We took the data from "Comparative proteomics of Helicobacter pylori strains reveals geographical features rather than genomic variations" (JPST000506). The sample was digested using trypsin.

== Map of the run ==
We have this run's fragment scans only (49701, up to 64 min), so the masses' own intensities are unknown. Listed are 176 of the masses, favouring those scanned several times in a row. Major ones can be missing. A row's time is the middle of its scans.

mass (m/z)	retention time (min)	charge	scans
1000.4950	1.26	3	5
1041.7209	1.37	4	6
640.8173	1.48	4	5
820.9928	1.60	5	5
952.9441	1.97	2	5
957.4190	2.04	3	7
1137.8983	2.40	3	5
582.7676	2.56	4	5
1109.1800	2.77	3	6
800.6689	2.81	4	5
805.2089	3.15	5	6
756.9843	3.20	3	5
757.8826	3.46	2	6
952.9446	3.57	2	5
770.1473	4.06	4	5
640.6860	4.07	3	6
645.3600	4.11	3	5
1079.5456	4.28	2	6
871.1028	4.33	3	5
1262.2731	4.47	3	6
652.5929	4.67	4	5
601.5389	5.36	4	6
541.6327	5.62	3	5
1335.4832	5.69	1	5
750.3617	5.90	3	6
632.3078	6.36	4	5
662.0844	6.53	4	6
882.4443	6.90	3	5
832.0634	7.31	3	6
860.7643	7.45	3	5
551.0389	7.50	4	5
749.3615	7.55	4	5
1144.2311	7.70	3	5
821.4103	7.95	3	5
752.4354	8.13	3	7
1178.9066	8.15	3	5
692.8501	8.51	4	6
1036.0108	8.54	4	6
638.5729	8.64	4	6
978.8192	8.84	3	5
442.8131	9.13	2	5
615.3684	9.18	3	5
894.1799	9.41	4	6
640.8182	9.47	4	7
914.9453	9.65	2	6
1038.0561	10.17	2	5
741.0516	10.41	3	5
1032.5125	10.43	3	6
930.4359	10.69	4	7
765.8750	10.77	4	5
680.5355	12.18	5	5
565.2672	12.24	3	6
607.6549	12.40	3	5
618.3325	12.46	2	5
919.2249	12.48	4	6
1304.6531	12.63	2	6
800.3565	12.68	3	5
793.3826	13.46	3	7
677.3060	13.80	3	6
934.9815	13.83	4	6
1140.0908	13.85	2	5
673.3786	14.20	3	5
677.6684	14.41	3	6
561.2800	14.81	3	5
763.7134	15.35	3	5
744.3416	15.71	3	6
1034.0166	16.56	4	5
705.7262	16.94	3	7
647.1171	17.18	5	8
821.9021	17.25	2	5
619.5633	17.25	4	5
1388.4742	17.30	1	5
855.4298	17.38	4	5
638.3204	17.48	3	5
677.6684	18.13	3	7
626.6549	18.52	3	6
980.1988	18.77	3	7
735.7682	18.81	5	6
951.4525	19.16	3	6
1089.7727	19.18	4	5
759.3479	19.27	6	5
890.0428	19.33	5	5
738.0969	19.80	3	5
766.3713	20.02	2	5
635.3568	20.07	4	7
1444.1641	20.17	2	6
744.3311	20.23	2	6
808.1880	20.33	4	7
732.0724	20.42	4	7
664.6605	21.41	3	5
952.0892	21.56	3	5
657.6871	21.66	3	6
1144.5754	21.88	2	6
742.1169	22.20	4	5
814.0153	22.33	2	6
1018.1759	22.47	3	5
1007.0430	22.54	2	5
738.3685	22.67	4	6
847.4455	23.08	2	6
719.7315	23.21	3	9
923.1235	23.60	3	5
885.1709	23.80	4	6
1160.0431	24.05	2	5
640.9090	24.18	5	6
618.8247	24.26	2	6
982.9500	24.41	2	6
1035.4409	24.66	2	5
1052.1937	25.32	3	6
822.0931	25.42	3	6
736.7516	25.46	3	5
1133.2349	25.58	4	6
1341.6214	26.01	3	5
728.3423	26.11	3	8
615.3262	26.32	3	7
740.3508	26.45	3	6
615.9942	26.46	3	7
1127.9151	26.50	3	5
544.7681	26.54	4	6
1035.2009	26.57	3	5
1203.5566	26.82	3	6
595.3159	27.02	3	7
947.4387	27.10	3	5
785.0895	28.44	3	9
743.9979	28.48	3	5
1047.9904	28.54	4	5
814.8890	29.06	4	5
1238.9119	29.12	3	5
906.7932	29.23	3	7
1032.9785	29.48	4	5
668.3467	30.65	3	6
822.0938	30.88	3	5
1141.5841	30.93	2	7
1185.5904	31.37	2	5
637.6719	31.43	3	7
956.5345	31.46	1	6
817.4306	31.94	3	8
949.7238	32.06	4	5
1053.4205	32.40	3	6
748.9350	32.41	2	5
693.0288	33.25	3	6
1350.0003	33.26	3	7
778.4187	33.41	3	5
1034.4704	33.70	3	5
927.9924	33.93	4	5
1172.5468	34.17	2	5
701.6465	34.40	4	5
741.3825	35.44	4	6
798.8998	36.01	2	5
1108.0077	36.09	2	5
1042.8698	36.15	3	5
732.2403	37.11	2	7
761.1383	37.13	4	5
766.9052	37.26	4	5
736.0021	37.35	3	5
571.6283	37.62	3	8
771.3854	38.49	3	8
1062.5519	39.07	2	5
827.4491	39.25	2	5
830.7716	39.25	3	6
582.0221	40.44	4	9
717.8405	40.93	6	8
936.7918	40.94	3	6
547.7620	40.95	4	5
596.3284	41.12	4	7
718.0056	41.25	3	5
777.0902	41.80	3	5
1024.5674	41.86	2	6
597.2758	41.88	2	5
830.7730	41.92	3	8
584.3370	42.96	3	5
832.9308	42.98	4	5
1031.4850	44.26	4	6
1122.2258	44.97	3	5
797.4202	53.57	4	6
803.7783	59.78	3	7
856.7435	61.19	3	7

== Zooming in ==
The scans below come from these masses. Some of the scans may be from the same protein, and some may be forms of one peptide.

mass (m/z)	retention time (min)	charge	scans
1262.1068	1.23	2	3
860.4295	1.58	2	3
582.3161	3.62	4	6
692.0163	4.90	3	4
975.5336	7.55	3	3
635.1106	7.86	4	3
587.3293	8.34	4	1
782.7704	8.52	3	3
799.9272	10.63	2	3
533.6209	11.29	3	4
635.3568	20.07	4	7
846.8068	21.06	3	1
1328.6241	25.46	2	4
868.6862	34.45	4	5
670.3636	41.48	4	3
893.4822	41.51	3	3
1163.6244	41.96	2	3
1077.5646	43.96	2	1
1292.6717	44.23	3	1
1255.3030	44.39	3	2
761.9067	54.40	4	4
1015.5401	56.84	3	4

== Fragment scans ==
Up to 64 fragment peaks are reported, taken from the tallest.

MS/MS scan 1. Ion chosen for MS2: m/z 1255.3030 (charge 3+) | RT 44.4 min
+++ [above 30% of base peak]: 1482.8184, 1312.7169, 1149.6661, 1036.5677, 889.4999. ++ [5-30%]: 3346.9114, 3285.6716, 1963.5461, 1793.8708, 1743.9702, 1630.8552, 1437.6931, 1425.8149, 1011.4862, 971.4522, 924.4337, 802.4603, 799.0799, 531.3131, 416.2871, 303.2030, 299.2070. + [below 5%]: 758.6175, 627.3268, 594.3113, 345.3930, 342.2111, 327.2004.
Peptide call: VGGIVANMNDLSTYMVENLLM[Oxidation]GLYLFSSALDLGVK
Estimated probability: 65%
Runners-up: VGGIVANMNDLSTYM[Oxidation]VENLLMGLYLFSSALDLGVK (prob. 20%); VGGIVANM[Oxidation]NDLSTYMVENLLMGLYLFSSALDLGVK (prob. 5%)
Positional isomers that this scan does not fully resolve.
Assignments under the best match:
299.2070  a4
303.2030  y3
327.2004  b4
416.2871  y4
531.3131  y5
802.4603  y8
889.4999  y9
971.4522  b10
1036.5677  y10
1149.6661  y11
1312.7169  y12
1425.8149  y13
1482.8184  y14

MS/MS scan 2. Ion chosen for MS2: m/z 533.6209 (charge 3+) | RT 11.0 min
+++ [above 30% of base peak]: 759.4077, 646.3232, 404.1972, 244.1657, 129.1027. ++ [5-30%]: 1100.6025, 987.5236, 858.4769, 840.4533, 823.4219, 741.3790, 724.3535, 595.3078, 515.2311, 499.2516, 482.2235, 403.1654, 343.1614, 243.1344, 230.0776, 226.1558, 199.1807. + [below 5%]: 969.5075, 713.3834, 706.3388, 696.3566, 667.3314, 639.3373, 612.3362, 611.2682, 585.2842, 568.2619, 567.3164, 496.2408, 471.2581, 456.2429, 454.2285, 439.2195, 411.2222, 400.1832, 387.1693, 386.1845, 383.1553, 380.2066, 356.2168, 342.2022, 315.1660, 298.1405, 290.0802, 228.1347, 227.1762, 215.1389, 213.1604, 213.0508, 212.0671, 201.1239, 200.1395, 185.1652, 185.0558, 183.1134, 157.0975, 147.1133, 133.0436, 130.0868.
Peptide call: GVDNLLEVLLEC[Carbamidomethyl]PK
Estimated probability: 99%
Runners-up: nothing close
Assignments:
129.1027  a2
130.0868  y1-NH3
133.0436  C(cam) immonium
147.1133  y1
157.0975  b2
185.1652  int(VL-CO)
199.1807  int(LL-CO)
200.1395  int(NL-CO)
213.1604  int(VL)
215.1389  int(LE-CO)
226.1558  y2-H2O
227.1762  int(LL)
228.1347  int(NL)
230.0776  int(DN)
243.1344  int(LE)
244.1657  y2
290.0802  int(EC[Carbamidomethyl])
342.2022  int(LEV)
343.1614  int(DNL)
356.2168  int(LLE)
380.2066  y6(2+)
386.1845  y3-H2O
387.1693  y3-NH3
403.1654  int(LEC[Carbamidomethyl])
404.1972  y3
456.2429  int(DNLL)
471.2581  a5
482.2235  b5-NH3
499.2516  b5
515.2311  y4-H2O
595.3078  b6-NH3
612.3362  b6
646.3232  y5
713.3834  a7
724.3535  b7-NH3
741.3790  b7
759.4077  y6
823.4219  b8-NH3
840.4533  b8
858.4769  y7
969.5075  y8-H2O
987.5236  y8
1100.6025  y9

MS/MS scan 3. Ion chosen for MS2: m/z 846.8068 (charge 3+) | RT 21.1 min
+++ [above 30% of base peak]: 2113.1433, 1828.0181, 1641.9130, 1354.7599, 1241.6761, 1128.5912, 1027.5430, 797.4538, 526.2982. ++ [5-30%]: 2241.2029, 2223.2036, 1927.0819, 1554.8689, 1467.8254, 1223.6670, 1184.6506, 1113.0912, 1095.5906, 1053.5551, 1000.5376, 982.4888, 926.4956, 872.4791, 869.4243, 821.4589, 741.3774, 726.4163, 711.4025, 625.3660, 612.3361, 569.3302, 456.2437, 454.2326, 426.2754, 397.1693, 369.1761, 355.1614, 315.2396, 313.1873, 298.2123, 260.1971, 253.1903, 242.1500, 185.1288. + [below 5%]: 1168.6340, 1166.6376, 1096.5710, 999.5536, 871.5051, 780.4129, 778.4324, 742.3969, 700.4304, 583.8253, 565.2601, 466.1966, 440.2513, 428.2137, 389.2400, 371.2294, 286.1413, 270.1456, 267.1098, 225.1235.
Peptide call: IALQN[Deamidated]AVSVSSLLLTTEATVHEIK
Estimated probability: 95%
Runners-up: nothing close
Assignments:
185.1288  b2
242.1500  int(LQ)
260.1971  y2
267.1098  int(HE)
286.1413  int(N[Deamidated]AV)
298.2123  b3
313.1873  y5(2+)
371.2294  y3-H2O
389.2400  y3
426.2754  b4
428.2137  int(ALQN[Deamidated])
526.2982  y4
612.3361  b6
625.3660  y5
711.4025  b7
726.4163  y6
797.4538  y7
821.4589  y15(2+)
926.4956  y8
999.5536  y19(2+)
1027.5430  y9
1053.5551  b11-H2O
1128.5912  y10
1166.6376  b12-H2O
1168.6340  y22-H2O(2+)
1184.6506  b12
1223.6670  y11-H2O
1241.6761  y11
1354.7599  y12
1554.8689  y14
1641.9130  y15
1828.0181  y17
1927.0819  y18
2113.1433  y20
2223.2036  y21-H2O
2241.2029  y21

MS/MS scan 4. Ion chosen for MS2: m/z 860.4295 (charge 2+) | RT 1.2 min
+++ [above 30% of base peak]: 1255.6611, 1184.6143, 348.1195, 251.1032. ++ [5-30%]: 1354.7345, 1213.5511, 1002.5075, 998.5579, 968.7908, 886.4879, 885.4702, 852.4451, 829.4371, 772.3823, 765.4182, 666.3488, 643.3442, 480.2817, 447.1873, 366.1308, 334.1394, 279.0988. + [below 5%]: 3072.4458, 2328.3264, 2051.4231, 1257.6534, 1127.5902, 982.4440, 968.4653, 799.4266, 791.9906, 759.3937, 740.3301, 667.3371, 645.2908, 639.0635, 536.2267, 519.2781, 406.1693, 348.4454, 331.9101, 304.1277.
Peptide call: DYSVAGEILEYYGIK
Estimated probability: 99%
Runners-up: nothing close
Assignments:
251.1032  a2
279.0988  b2
348.1195  b3-H2O
366.1308  b3
447.1873  b4-H2O
480.2817  y4
536.2267  b5
643.3442  y5
772.3823  y6
885.4702  y7
998.5579  y8
1127.5902  y9
1184.6143  y10
1255.6611  y11
1354.7345  y12
Apparently also in the isolation window: VTHPISEDYGNVFEYGM[Oxidation]IYQNLSVFSGLDK [z=4] - y5 519.2781, y6 666.3488, y7 765.4182, y8 852.4451, b11 1213.5511

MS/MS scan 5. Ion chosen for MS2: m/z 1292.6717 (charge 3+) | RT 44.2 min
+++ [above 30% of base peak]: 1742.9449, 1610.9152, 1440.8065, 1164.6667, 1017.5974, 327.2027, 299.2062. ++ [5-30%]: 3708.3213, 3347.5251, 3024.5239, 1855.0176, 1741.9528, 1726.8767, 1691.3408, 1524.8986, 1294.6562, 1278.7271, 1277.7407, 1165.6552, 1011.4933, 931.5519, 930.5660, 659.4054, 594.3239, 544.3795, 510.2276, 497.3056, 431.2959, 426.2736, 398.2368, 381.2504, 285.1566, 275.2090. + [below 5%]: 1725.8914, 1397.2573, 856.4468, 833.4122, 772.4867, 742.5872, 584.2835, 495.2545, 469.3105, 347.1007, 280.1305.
Peptide call: VGGIVANMNDLSTYMVENLLMGLYLFSSALDLGVKK
Estimated probability: 90%
Runners-up: nothing close
Assignments:
275.2090  y2
285.1566  int(VAN)
299.2062  a4
327.2027  b4
398.2368  int(IVAN)
426.2736  b5
431.2959  y4
469.3105  a6
497.3056  b6
544.3795  y5
594.3239  b7-NH3
659.4054  y6
772.4867  y7
856.4468  b9
930.5660  y9
1017.5974  y10
1164.6667  y11
1277.7407  y12
1440.8065  y13
1610.9152  y15
1725.8914  y31(2+)
1741.9528  y16
1742.9449  y16 isotope
1855.0176  y17

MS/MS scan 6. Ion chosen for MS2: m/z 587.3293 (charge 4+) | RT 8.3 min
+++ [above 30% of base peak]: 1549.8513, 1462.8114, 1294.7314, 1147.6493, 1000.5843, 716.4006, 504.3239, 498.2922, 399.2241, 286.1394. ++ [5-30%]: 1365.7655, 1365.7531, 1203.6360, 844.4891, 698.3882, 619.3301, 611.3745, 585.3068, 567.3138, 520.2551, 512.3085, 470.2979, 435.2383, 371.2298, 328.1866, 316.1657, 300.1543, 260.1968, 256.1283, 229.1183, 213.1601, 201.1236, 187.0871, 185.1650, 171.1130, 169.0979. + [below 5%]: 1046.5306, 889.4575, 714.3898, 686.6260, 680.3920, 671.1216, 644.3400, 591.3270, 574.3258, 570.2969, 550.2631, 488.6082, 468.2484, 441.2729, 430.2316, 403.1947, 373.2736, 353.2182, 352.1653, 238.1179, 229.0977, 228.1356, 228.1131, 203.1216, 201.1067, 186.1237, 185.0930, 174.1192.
Peptide call: VADLVLWSPAFFGVKPN[Deamidated]MIIK
Estimated probability: 98%
Runners-up: nothing close
Assignments:
169.0979  int(PA)
171.1130  b2
185.0930  int(SP)
185.1650  int(LV-CO)
201.1236  int(DL-CO)
213.1601  int(LV)
229.1183  int(DL)
238.1179  int(SPA-H2O)
256.1283  int(SPA)
260.1968  y2
286.1394  b3
300.1543  int(ADL)
316.1657  int(PAF)
328.1866  int(DLV)
352.1653  int(FFG)
371.2298  a4
399.2241  b4
403.1947  int(SPAF)
441.2729  int(DLVL)
470.2979  a5
498.2922  b5
504.3239  y4
520.2551  int(PAFFG)
570.2969  int(PN[Deamidated]MII)
574.3258  y10(2+)
611.3745  b6
716.4006  y6
844.4891  y7
1000.5843  y9
1147.6493  y10
1294.7314  y11
1365.7655  y12
1462.8114  y13
1549.8513  y14

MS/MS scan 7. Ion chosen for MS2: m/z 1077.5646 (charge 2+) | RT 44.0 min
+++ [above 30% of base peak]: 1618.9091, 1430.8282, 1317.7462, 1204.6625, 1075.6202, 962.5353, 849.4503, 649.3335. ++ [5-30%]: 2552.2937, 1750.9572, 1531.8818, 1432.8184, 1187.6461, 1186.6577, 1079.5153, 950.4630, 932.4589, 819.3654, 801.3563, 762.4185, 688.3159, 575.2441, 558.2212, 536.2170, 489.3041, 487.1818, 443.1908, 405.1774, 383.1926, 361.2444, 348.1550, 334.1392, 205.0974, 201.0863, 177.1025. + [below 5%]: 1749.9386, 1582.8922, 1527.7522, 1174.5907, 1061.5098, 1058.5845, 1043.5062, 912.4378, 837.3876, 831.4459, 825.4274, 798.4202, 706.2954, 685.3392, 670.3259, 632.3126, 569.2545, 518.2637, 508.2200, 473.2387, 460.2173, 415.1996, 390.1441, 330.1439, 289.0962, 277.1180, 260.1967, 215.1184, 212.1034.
Peptide call: GFEAMSTLIELLSLC[Carbamidomethyl]QTLK
Estimated probability: 99%
Runners-up: nothing close
Assignments:
177.1025  a2
201.0863  int(EA)
205.0974  b2
260.1967  y2
277.1180  int(FE)
289.0962  int(C[Carbamidomethyl]Q)
330.1439  int(FEA-H2O)
334.1392  b3
348.1550  int(FEA)
361.2444  y3
390.1441  int(C[Carbamidomethyl]QT)
405.1774  b4
489.3041  y4
508.2200  a5
536.2170  b5
632.3126  y5-NH3
649.3335  y5
762.4185  y6
819.3654  b8-H2O
831.4459  y7-H2O
837.3876  b8
849.4503  y7
932.4589  b9-H2O
950.4630  b9
962.5353  y8
1058.5845  y9-NH3
1075.6202  y9
1079.5153  b10
1174.5907  b11-H2O
1186.6577  y10-H2O
1204.6625  y10
1317.7462  y11
1430.8282  y12
1531.8818  y13
1618.9091  y14
1749.9386  y15

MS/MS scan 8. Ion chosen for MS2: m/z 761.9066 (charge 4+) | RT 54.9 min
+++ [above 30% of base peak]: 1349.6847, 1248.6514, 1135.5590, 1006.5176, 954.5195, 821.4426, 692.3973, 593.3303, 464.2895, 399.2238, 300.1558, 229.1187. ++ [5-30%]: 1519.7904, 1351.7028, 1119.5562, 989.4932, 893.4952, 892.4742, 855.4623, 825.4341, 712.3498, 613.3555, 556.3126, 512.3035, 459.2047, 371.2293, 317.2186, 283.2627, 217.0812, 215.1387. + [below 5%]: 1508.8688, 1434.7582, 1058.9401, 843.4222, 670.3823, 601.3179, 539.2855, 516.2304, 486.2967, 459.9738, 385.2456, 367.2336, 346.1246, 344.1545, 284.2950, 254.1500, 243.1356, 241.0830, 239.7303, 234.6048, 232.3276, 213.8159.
Peptide call: DIAVLTGGQVISEELGLTLENAEVEFLGK
Estimated probability: 99%
Runners-up: nothing close
Assignments:
215.1387  int(LT)
217.0812  int(SE)
229.1187  b2
243.1356  int(EL)
300.1558  b3
317.2186  y3
344.1545  int(TGGQ)
346.1246  int(SEE)
371.2293  a4
385.2456  int(AVLT)
399.2238  b4
464.2895  y4
512.3035  b5
593.3303  y5
613.3555  b6
670.3823  b7
692.3973  y6
821.4426  y7
855.4623  b9
892.4742  y8
954.5195  b10
989.4932  y18(2+)
1006.5176  y9
1135.5590  y10
1248.6514  y11
1349.6847  y12
1519.7904  y14

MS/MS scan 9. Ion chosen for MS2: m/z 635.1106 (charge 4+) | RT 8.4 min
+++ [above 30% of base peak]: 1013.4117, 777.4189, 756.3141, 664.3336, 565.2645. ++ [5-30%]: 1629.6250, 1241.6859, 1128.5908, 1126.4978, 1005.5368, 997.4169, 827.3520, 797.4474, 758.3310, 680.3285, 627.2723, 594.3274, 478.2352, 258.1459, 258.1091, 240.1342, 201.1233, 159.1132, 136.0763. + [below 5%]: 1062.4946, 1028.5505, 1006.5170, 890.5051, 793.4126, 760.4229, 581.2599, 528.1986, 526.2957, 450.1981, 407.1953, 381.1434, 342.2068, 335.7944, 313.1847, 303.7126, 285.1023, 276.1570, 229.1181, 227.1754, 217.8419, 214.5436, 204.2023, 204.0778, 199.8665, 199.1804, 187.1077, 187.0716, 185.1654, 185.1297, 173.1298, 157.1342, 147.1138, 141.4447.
Against scan 3, this peptide measures about 0.99 Da lighter. The peaks in common include scan 3's b2, y4, y5(2+), y10 and y11.
Peptide call: IALQNAVSVSSLLLTTEATVHEIK
Estimated probability: 90%
Runners-up: nothing close
Assignments:
147.1138  y1
157.1342  a2
185.1297  b2
313.1847  y5(2+)
526.2957  y4
594.3274  b6-NH3
797.4474  b8
1128.5908  y10
1241.6859  y11
Apparently also in the isolation window: HM[Oxidation]GWVEAADLIVSAMEK [z=3] - y2 276.1570, b2 285.1023, y3 407.1953, y4 478.2352, y5 565.2645, b5 627.2723, y6 664.3336, b6 756.3141, y7 777.4189, b7 827.3520, y8 890.5051, b9 1013.4117, b10 1126.4978

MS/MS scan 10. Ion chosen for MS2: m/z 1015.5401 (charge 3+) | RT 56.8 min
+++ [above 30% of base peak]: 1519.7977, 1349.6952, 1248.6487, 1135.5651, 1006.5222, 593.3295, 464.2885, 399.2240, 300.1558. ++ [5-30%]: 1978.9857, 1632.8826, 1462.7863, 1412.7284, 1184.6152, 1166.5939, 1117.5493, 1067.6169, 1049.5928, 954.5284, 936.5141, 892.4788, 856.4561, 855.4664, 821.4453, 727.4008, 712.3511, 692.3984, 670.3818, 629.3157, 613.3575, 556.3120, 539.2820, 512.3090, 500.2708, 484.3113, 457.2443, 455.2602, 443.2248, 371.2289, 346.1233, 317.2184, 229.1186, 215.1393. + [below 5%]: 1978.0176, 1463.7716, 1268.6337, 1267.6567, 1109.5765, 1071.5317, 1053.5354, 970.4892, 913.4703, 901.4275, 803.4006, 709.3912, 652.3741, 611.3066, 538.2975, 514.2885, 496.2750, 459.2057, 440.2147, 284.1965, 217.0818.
The same neutral mass as scan 8, in a different charge state, but 2 min later. Recurring here: scan 8's y6, y7, y8, y9, y10, y11, y12 and y14.
Peptide call: DIAVLTGGQVISEELGLTLENAEVEFLGK
Estimated probability: 99%
Runners-up: nothing close
Assignments:
215.1393  int(LT)
217.0818  int(SE)
229.1186  b2
284.1965  int(IAV)
300.1558  b3
317.2184  y3
346.1233  int(SEE)
371.2289  a4
399.2240  b4
459.2057  int(ISEE)
464.2885  y4
484.3113  a5
512.3090  b5
593.3295  y5
613.3575  b6
652.3741  b7-H2O
670.3818  b7
692.3984  y6
709.3912  b8-H2O
727.4008  b8
821.4453  y7
855.4664  b9
892.4788  y8
936.5141  b10-H2O
954.5284  b10
1006.5222  y9
1049.5928  b11-H2O
1067.6169  b11
1117.5493  y10-H2O
1135.5651  y10
1248.6487  y11
1349.6952  y12
1412.7284  b14
1462.7863  y13
1519.7977  y14
1632.8826  y15
1978.0176  y18

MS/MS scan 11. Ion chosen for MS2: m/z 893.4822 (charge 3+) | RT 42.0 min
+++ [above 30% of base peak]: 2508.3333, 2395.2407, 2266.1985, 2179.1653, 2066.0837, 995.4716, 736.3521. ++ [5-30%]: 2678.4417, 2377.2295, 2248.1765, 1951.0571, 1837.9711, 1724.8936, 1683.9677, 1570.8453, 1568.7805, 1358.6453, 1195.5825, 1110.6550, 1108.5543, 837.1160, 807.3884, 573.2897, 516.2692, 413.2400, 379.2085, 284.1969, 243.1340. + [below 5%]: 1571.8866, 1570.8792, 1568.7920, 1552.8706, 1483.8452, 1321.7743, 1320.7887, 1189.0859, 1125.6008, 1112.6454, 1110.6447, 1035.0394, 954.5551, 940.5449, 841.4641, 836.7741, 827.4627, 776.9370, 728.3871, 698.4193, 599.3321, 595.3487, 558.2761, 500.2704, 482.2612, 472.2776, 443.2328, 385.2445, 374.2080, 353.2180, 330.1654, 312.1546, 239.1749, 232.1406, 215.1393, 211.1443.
Peptide call: GIIESLDLLRPIYSLTSAYGHFGR
Estimated probability: 99%
Runners-up: nothing close
Assignments:
211.1443  int(PI)
215.1393  int(LT)
232.1406  y2
243.1340  int(IE)
284.1969  b3
312.1546  int(IES-H2O)
330.1654  int(IES)
374.2080  int(PIY)
379.2085  y3
385.2445  a4
413.2400  b4
472.2776  a5
482.2612  b5-H2O
500.2704  b5
516.2692  y4
573.2897  y5
595.3487  b6-H2O
728.3871  b7
736.3521  y6
776.9370  b14-H2O(2+)
807.3884  y7
836.7741  y22(3+)
837.1160  y22(3+) isotope
841.4641  b8
954.5551  b9
995.4716  y9
1108.5543  y10
1110.6550  b10
1195.5825  y11
1320.7887  b12
1358.6453  y12
1483.8452  b13
1552.8706  b14-H2O
1568.7805  y14
1570.8792  b14
1571.8866  b14 isotope
1683.9677  b15
1724.8936  y15
1837.9711  y16
1951.0571  y17
2066.0837  y18
2179.1653  y19
2248.1765  y20-H2O
2266.1985  y20
2377.2295  y21-H2O
2395.2407  y21
2508.3333  y22
2678.4417  parent

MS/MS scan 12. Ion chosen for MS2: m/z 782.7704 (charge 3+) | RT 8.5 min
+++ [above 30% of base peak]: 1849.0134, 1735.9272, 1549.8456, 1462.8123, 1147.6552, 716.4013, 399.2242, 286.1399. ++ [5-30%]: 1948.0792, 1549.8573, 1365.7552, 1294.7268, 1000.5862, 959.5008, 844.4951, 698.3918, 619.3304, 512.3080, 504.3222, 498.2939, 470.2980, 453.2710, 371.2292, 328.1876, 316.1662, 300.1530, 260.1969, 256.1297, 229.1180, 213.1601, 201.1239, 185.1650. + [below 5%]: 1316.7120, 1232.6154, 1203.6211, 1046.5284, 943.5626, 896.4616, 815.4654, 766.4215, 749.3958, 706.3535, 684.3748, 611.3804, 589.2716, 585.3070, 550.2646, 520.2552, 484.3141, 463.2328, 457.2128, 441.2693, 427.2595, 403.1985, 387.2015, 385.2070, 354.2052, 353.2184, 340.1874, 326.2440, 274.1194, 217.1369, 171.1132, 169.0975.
The same neutral mass as scan 6, in a different charge state and at about the same time. Recurring here: scan 6's y6, y7, y9, y10, y11, y12, y13 and y14.
Peptide call: VADLVLWSPAFFGVKPN[Deamidated]MIIK
Estimated probability: 98%
Runners-up: nothing close
Assignments:
169.0975  int(PA)
171.1132  b2
185.1650  int(LV-CO)
201.1239  int(DL-CO)
213.1601  int(LV)
229.1180  int(DL)
256.1297  int(SPA)
260.1969  y2
274.1194  int(WS)
286.1399  b3
300.1530  int(ADL)
316.1662  int(PAF)
326.2440  int(LVL)
328.1876  int(DLV)
371.2292  a4
387.2015  int(LWS)
399.2242  b4
403.1985  int(SPAF)
441.2693  int(DLVL)
457.2128  int(PN[Deamidated]MI)
463.2328  int(PAFF)
470.2980  a5
498.2939  b5
504.3222  y4
520.2552  int(PAFFG)
611.3804  b6
716.4013  y6
766.4215  y14-H2O(2+)
844.4951  y7
943.5626  y8
1000.5862  y9
1147.6552  y10
1294.7268  y11
1365.7552  y12
1462.8123  y13
1549.8456  y14
1735.9272  y15
1849.0134  y16
1948.0792  y17

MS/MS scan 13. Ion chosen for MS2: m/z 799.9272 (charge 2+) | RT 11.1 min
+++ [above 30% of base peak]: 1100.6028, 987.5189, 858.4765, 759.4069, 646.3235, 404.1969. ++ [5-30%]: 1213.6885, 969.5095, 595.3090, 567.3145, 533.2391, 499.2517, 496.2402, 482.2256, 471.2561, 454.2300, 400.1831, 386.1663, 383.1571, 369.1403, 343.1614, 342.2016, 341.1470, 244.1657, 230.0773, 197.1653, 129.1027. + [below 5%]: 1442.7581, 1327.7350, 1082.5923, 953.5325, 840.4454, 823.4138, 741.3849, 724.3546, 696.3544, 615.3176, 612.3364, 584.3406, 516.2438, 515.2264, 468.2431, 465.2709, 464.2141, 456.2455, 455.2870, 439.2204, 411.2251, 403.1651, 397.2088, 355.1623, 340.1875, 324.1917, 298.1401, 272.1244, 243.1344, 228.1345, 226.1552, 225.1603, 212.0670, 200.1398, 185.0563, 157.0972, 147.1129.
Same neutral mass as scan 2, at another charge and at about the same time. The peaks in common include scan 2's y1, y2, y3, y5, y6, y7, y8 and y9.
Peptide call: GVDNLLEVLLEC[Carbamidomethyl]PK
Estimated probability: 99%
Runners-up: nothing close
Assignments:
129.1027  a2
147.1129  y1
157.0972  b2
200.1398  int(NL-CO)
226.1552  y2-H2O
228.1345  int(NL)
230.0773  int(DN)
243.1344  int(LE)
244.1657  y2
272.1244  b3
324.1917  int(LEV-H2O)
342.2016  int(LEV)
343.1614  int(DNL)
369.1403  b4-NH3
386.1663  b4
403.1651  int(LEC[Carbamidomethyl])
404.1969  y3
455.2870  int(LLEV)
456.2455  int(DNLL)
471.2561  a5
482.2256  b5-NH3
499.2517  b5
515.2264  y4-H2O
533.2391  y4
584.3406  a6
595.3090  b6-NH3
612.3364  b6
646.3235  y5
724.3546  b7-NH3
741.3849  b7
759.4069  y6
823.4138  b8-NH3
840.4454  b8
858.4765  y7
953.5325  b9
969.5095  y8-H2O
987.5189  y8
1082.5923  y9-H2O
1100.6028  y9
1213.6885  y10
1327.7350  y11
1442.7581  y12

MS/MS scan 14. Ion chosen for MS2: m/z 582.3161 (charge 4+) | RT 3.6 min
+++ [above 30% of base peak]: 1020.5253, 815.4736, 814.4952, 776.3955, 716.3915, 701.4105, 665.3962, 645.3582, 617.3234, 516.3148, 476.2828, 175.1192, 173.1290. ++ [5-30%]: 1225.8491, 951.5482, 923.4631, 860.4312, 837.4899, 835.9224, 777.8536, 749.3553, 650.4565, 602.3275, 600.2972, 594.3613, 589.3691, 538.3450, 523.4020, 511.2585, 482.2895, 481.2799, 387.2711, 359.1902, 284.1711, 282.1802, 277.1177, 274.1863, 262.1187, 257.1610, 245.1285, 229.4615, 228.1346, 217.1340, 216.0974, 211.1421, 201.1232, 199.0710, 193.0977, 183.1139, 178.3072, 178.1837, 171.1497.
Peptide call: APLAQIAINAGYDGGVVVNEVQK
Estimated probability: 90%
Runners-up: nothing close
Assignments:
257.1610  y2-H2O
282.1802  b3
481.2799  b5
594.3613  b6
600.2972  y5-NH3
617.3234  y5
665.3962  b7
716.3915  y6
Apparently also in the isolation window: SLFEASEISGITPANLDVLHLYIHLR [z=5] - y1 175.1192, b2 201.1232, y4 538.3450, y5 701.4105, y6 814.4952, y7 951.5482

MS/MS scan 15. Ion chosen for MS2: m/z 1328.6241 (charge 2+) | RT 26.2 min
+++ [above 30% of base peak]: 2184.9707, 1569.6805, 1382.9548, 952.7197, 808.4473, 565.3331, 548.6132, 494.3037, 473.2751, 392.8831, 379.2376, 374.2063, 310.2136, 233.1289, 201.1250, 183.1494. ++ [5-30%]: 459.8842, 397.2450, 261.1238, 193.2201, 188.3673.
Peptide call: YPIVSIEDGLSEDDWEGWAFLSK
Estimated probability: 90%
Runners-up: nothing close
Assignments:
201.1250  int(SI)
233.1289  a2
261.1238  b2
310.2136  int(PIV)
374.2063  b3
397.2450  int(PIVS)
473.2751  b4
565.3331  y5
1569.6805  y13

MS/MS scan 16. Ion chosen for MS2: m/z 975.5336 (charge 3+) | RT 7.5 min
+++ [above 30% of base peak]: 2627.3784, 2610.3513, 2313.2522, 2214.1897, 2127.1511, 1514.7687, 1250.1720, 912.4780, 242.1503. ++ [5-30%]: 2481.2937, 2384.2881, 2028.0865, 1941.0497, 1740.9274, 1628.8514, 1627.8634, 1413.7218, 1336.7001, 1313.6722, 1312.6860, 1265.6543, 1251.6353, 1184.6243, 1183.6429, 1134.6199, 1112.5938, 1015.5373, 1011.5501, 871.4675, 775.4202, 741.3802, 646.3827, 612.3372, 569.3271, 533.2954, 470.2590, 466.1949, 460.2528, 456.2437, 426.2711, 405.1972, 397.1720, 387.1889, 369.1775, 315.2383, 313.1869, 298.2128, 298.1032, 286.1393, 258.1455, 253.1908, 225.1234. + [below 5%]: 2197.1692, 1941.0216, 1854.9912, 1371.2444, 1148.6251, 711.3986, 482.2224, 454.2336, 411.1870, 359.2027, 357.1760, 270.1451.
Against scan 3, this peptide measures about 386.18 Da heavier. Shared peaks include that scan's b3, b4, b6 and b7. Moved by the same mass: that scan's y2 to 646.3827 (y5 here), y3 to 775.4202 (y6 here), y4 to 912.4780 (y7 here), y5 to 1011.5501 (y8 here), y6 to 1112.5938 (y9 here).
Peptide call: IALQN[Deamidated]AVSVSSLLLTTEATVHEIKEEK
Estimated probability: 98%
Runners-up: nothing close
Assignments:
242.1503  int(LQ)
258.1455  y2-H2O
286.1393  int(N[Deamidated]AV)
298.2128  b3
313.1869  int(ALQ)
357.1760  int(LQN[Deamidated])
387.1889  y3-H2O
405.1972  y3
426.2711  b4
533.2954  y4
612.3372  b6
646.3827  y5
711.3986  b7
775.4202  y6
912.4780  y7
1011.5501  y8
1112.5938  y9
1148.6251  y21-NH3(2+)
1183.6429  y10
1250.1720  y23(2+)
1312.6860  y11
1413.7218  y12
1514.7687  y13
1627.8634  y14
1740.9274  y15
1941.0497  y17
2028.0865  y18
2127.1511  y19
2197.1692  y20-NH3
2214.1897  y20
2313.2522  y21
2384.2881  y22
2481.2937  y23-H2O
2610.3513  y24-NH3
2627.3784  y24

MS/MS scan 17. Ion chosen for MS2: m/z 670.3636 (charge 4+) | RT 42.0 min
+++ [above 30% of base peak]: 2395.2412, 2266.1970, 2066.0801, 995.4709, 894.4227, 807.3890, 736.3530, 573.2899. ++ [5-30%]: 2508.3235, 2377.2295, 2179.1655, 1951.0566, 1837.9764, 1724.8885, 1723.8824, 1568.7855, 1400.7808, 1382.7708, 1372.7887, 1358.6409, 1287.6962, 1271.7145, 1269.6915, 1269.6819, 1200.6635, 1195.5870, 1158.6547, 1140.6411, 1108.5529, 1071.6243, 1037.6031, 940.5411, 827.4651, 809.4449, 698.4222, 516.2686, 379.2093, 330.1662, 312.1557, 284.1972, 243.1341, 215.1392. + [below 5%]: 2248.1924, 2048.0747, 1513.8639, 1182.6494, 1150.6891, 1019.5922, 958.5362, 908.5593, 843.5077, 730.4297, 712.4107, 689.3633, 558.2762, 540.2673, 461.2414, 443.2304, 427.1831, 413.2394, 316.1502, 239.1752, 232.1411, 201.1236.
The same neutral mass as scan 11, in a different charge state and at about the same time. The peaks in common include scan 11's y15, y16, y17, y18, y19, y20, y21 and y22.
Peptide call: GIIESLDLLRPIYSLTSAYGHFGR
Estimated probability: 99%
Runners-up: nothing close
Assignments:
201.1236  int(SL)
215.1392  int(LT)
232.1411  y2
243.1341  int(IE)
284.1972  b3
312.1557  int(IES-H2O)
316.1502  int(SLD)
330.1662  int(IES)
379.2093  y3
413.2394  b4
461.2414  int(PIYS)
516.2686  y4
573.2899  y5
689.3633  y18(3+)
736.3530  y6
807.3890  y7
894.4227  y8
995.4709  y9
1108.5529  y10
1195.5870  y11
1358.6409  y12
1568.7855  y14
1724.8885  y15
1837.9764  y16
1951.0566  y17
2048.0747  y18-H2O
2066.0801  y18
2179.1655  y19
2248.1924  y20-H2O
2266.1970  y20
2377.2295  y21-H2O
2395.2412  y21
2508.3235  y22

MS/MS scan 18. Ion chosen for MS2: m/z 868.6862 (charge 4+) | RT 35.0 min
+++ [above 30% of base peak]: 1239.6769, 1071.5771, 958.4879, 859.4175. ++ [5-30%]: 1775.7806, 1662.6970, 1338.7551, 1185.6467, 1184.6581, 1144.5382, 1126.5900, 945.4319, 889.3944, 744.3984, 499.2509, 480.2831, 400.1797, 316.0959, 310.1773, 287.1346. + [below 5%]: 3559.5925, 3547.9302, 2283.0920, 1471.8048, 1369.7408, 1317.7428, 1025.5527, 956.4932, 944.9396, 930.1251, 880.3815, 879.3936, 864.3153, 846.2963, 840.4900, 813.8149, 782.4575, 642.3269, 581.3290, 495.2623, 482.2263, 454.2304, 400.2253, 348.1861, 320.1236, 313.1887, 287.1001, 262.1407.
Peptide call: EGM[Oxidation]SQSNNPSKEELDLIITNALIVDYTGIYK
Estimated probability: 90%
Runners-up: nothing close
Assignments:
287.1346  int(TNA)
310.1773  y2
313.1887  int(PSK)
316.0959  b3-H2O
480.2831  y4
581.3290  y5
744.3984  y6
846.2963  b8-H2O
859.4175  y7
864.3153  b8
879.3936  b16-H2O(2+)
944.9396  b17(2+)
958.4879  y8
1071.5771  y9
1144.5382  b21(2+)
1184.6581  y10
1369.7408  y12
1662.6970  b15
1775.7806  b16
Apparently also in the isolation window: DGNLVIGLSNIFFSNK [z=2] - b3 287.1001, y3 348.1861, b5 499.2509, y5 642.3269, y8 956.4932, y10 1126.5900, y11 1239.6769

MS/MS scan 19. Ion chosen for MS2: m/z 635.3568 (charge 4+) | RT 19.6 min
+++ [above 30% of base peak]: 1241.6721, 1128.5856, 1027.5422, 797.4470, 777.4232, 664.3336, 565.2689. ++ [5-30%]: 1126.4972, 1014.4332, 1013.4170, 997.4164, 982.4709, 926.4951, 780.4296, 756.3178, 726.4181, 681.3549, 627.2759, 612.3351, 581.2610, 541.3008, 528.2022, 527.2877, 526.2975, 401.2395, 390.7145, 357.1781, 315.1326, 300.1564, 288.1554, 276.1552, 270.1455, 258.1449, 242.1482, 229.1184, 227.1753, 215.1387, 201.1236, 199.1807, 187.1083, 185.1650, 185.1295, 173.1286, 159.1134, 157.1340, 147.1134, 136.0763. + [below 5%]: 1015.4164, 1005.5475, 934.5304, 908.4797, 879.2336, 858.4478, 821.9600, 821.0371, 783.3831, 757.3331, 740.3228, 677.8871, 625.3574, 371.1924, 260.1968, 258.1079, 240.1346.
The same neutral mass as scan 3, at another charge, but 2 min earlier. Recurring here: scan 3's y4, y5, y6, y7, y8, y9, y10 and y11.
Peptide call: IALQN[Deamidated]AVSVSSLLLTTEATVHEIK
Estimated probability: 80%
Runners-up: IALQ[Deamidated]NAVSVSSLLLTTEATVHEIK (prob. 15%)
Positional isomers that this scan does not fully resolve.
Assignments under the best match:
147.1134  y1
157.1340  a2
159.1134  int(VS-CO)
173.1286  int(SL-CO)
185.1295  b2
187.1083  int(VS)
199.1807  int(LL-CO)
201.1236  int(SL)
215.1387  int(LT)
227.1753  int(LL)
240.1346  int(AVS-H2O)
242.1482  int(LQ)
258.1449  int(AVS)
260.1968  y2
270.1455  int(SSL-H2O)
288.1554  int(SSL)
315.1326  int(QN[Deamidated]A)
357.1781  int(LQN[Deamidated])
390.7145  y7-NH3(2+)
401.2395  int(SSLL)
526.2975  y4
541.3008  b5
612.3351  b6
625.3574  y5
677.8871  y12(2+)
726.4181  y6
780.4296  b8-H2O
797.4470  y7
908.4797  y8-H2O
926.4951  y8
1027.5422  y9
1128.5856  y10
1241.6721  y11

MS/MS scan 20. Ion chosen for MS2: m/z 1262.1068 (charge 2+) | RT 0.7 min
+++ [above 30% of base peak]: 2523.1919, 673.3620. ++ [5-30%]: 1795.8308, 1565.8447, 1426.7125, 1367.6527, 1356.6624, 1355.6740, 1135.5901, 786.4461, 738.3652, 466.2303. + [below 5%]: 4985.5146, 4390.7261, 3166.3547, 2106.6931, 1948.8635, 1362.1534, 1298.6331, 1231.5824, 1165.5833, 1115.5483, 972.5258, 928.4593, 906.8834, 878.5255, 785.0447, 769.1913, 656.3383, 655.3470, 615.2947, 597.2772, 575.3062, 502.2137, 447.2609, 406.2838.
Peptide call: LGDTDLIAEVEHDYTIYGEELK
Estimated probability: 90%
Runners-up: nothing close
Assignments:
502.2137  b5
575.3062  y5
597.2772  b6-H2O
615.2947  b6
738.3652  y6
928.4593  b9
1115.5483  y9
1367.6527  y11
1795.8308  y15
2523.1919  parent

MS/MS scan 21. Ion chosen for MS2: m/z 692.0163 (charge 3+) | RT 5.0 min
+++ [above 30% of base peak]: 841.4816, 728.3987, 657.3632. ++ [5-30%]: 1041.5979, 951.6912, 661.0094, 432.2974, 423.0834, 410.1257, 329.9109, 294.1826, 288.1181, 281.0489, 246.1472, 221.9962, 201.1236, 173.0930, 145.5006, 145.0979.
Peptide call: TADAAGDGTTTATVLAYSIFK
Estimated probability: 90%
Runners-up: nothing close
Assignments:
145.0979  a2
173.0930  b2
201.1236  int(TV)
288.1181  b3
294.1826  y2
657.3632  y5
728.3987  y6
841.4816  y7
1041.5979  y9

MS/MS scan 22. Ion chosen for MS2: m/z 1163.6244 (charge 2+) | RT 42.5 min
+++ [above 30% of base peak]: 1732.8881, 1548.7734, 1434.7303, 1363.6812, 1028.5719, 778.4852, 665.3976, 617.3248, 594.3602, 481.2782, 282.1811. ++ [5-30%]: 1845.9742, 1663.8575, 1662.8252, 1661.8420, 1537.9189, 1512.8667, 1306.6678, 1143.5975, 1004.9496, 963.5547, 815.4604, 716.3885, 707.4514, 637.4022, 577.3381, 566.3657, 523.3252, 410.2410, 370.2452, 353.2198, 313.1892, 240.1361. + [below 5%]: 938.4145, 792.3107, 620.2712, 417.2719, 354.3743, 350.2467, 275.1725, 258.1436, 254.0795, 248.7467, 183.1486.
The same neutral mass as scan 14, in a different charge state, but 39 min later. Shared peaks include that scan's b3, b5, b6, b7, y5 and y6.
Peptide call: APLAQIAINAGYDGGVVVNEVQK
Estimated probability: 99%
Runners-up: nothing close
Assignments:
258.1436  y2-NH3
275.1725  y2
282.1811  b3
313.1892  int(LAQ)
353.2198  b4
410.2410  int(PLAQ)
481.2782  b5
523.3252  int(PLAQI)
566.3657  a6
577.3381  b6-NH3
594.3602  b6
617.3248  y5
637.4022  a7
665.3976  b7
716.3885  y6
778.4852  b8
815.4604  y7
963.5547  b10
1028.5719  y10
1143.5975  y11
1306.6678  y12
1363.6812  y13
1434.7303  y14
1548.7734  y15
1661.8420  y16
1732.8881  y17
1845.9742  y18

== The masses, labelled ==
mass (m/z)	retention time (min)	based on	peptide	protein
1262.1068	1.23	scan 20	LGDTDLIAEVEHDYTIYGEELK	ureB
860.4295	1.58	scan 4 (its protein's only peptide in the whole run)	DYSVAGEILEYYGIK	a variant or close relative of ribA (rests on one peptide)
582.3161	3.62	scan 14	APLAQIAINAGYDGGVVVNEVQK	a variant or close relative of groEL
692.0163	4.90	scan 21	TADAAGDGTTTATVLAYSIFK	groEL
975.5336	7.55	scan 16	IALQN[Deamidated]AVSVSSLLLTTEATVHEIKEEK	groEL
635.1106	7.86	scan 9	IALQNAVSVSSLLLTTEATVHEIK	groEL
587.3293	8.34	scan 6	VADLVLWSPAFFGVKPN[Deamidated]MIIK	ureB
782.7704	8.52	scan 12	VADLVLWSPAFFGVKPN[Deamidated]MIIK	ureB
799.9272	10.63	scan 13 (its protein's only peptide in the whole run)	GVDNLLEVLLEC[Carbamidomethyl]PK	a variant or close relative of dapB (rests on one peptide)
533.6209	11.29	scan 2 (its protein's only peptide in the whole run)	GVDNLLEVLLEC[Carbamidomethyl]PK	a variant or close relative of dapB (rests on one peptide)
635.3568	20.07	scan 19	IALQN[Deamidated]AVSVSSLLLTTEATVHEIK (site uncertain)	groEL
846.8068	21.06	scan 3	IALQN[Deamidated]AVSVSSLLLTTEATVHEIK	groEL
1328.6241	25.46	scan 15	YPIVSIEDGLSEDDWEGWAFLSK	eno
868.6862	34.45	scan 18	EGM[Oxidation]SQSNNPSKEELDLIITNALIVDYTGIYK	ureB
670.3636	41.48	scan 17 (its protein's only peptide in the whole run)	GIIESLDLLRPIYSLTSAYGHFGR	metK (rests on one peptide)
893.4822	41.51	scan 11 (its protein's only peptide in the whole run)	GIIESLDLLRPIYSLTSAYGHFGR	metK (rests on one peptide)
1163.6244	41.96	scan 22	APLAQIAINAGYDGGVVVNEVQK	a variant or close relative of groEL
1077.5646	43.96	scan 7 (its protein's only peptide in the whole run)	GFEAMSTLIELLSLC[Carbamidomethyl]QTLK	ribH (rests on one peptide)
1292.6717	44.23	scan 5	VGGIVANMNDLSTYMVENLLMGLYLFSSALDLGVKK	fcl
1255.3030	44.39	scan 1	VGGIVANMNDLSTYMVENLLM[Oxidation]GLYLFSSALDLGVK (site uncertain)	fcl
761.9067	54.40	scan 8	DIAVLTGGQVISEELGLTLENAEVEFLGK	a variant or close relative of groEL
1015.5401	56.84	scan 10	DIAVLTGGQVISEELGLTLENAEVEFLGK	a variant or close relative of groEL

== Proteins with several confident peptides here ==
- Scans 1 and 5: 2 peptides of GDP-L-fucose synthase (fcl, A0A1A9H713). These scans cover residues 66-101 of its 310 residues.
- Scans 3, 8, 9, 10, 14, 16, 19, 21 and 22: 5 peptides of Chaperonin GroEL (groEL, P42383) or of its close relatives.
- Scans 6, 12, 18 and 20: 3 peptides of Urease subunit beta (ureB, P69996). These scans cover residues 23-44, 53-83 and 431-451 of its 569 residues.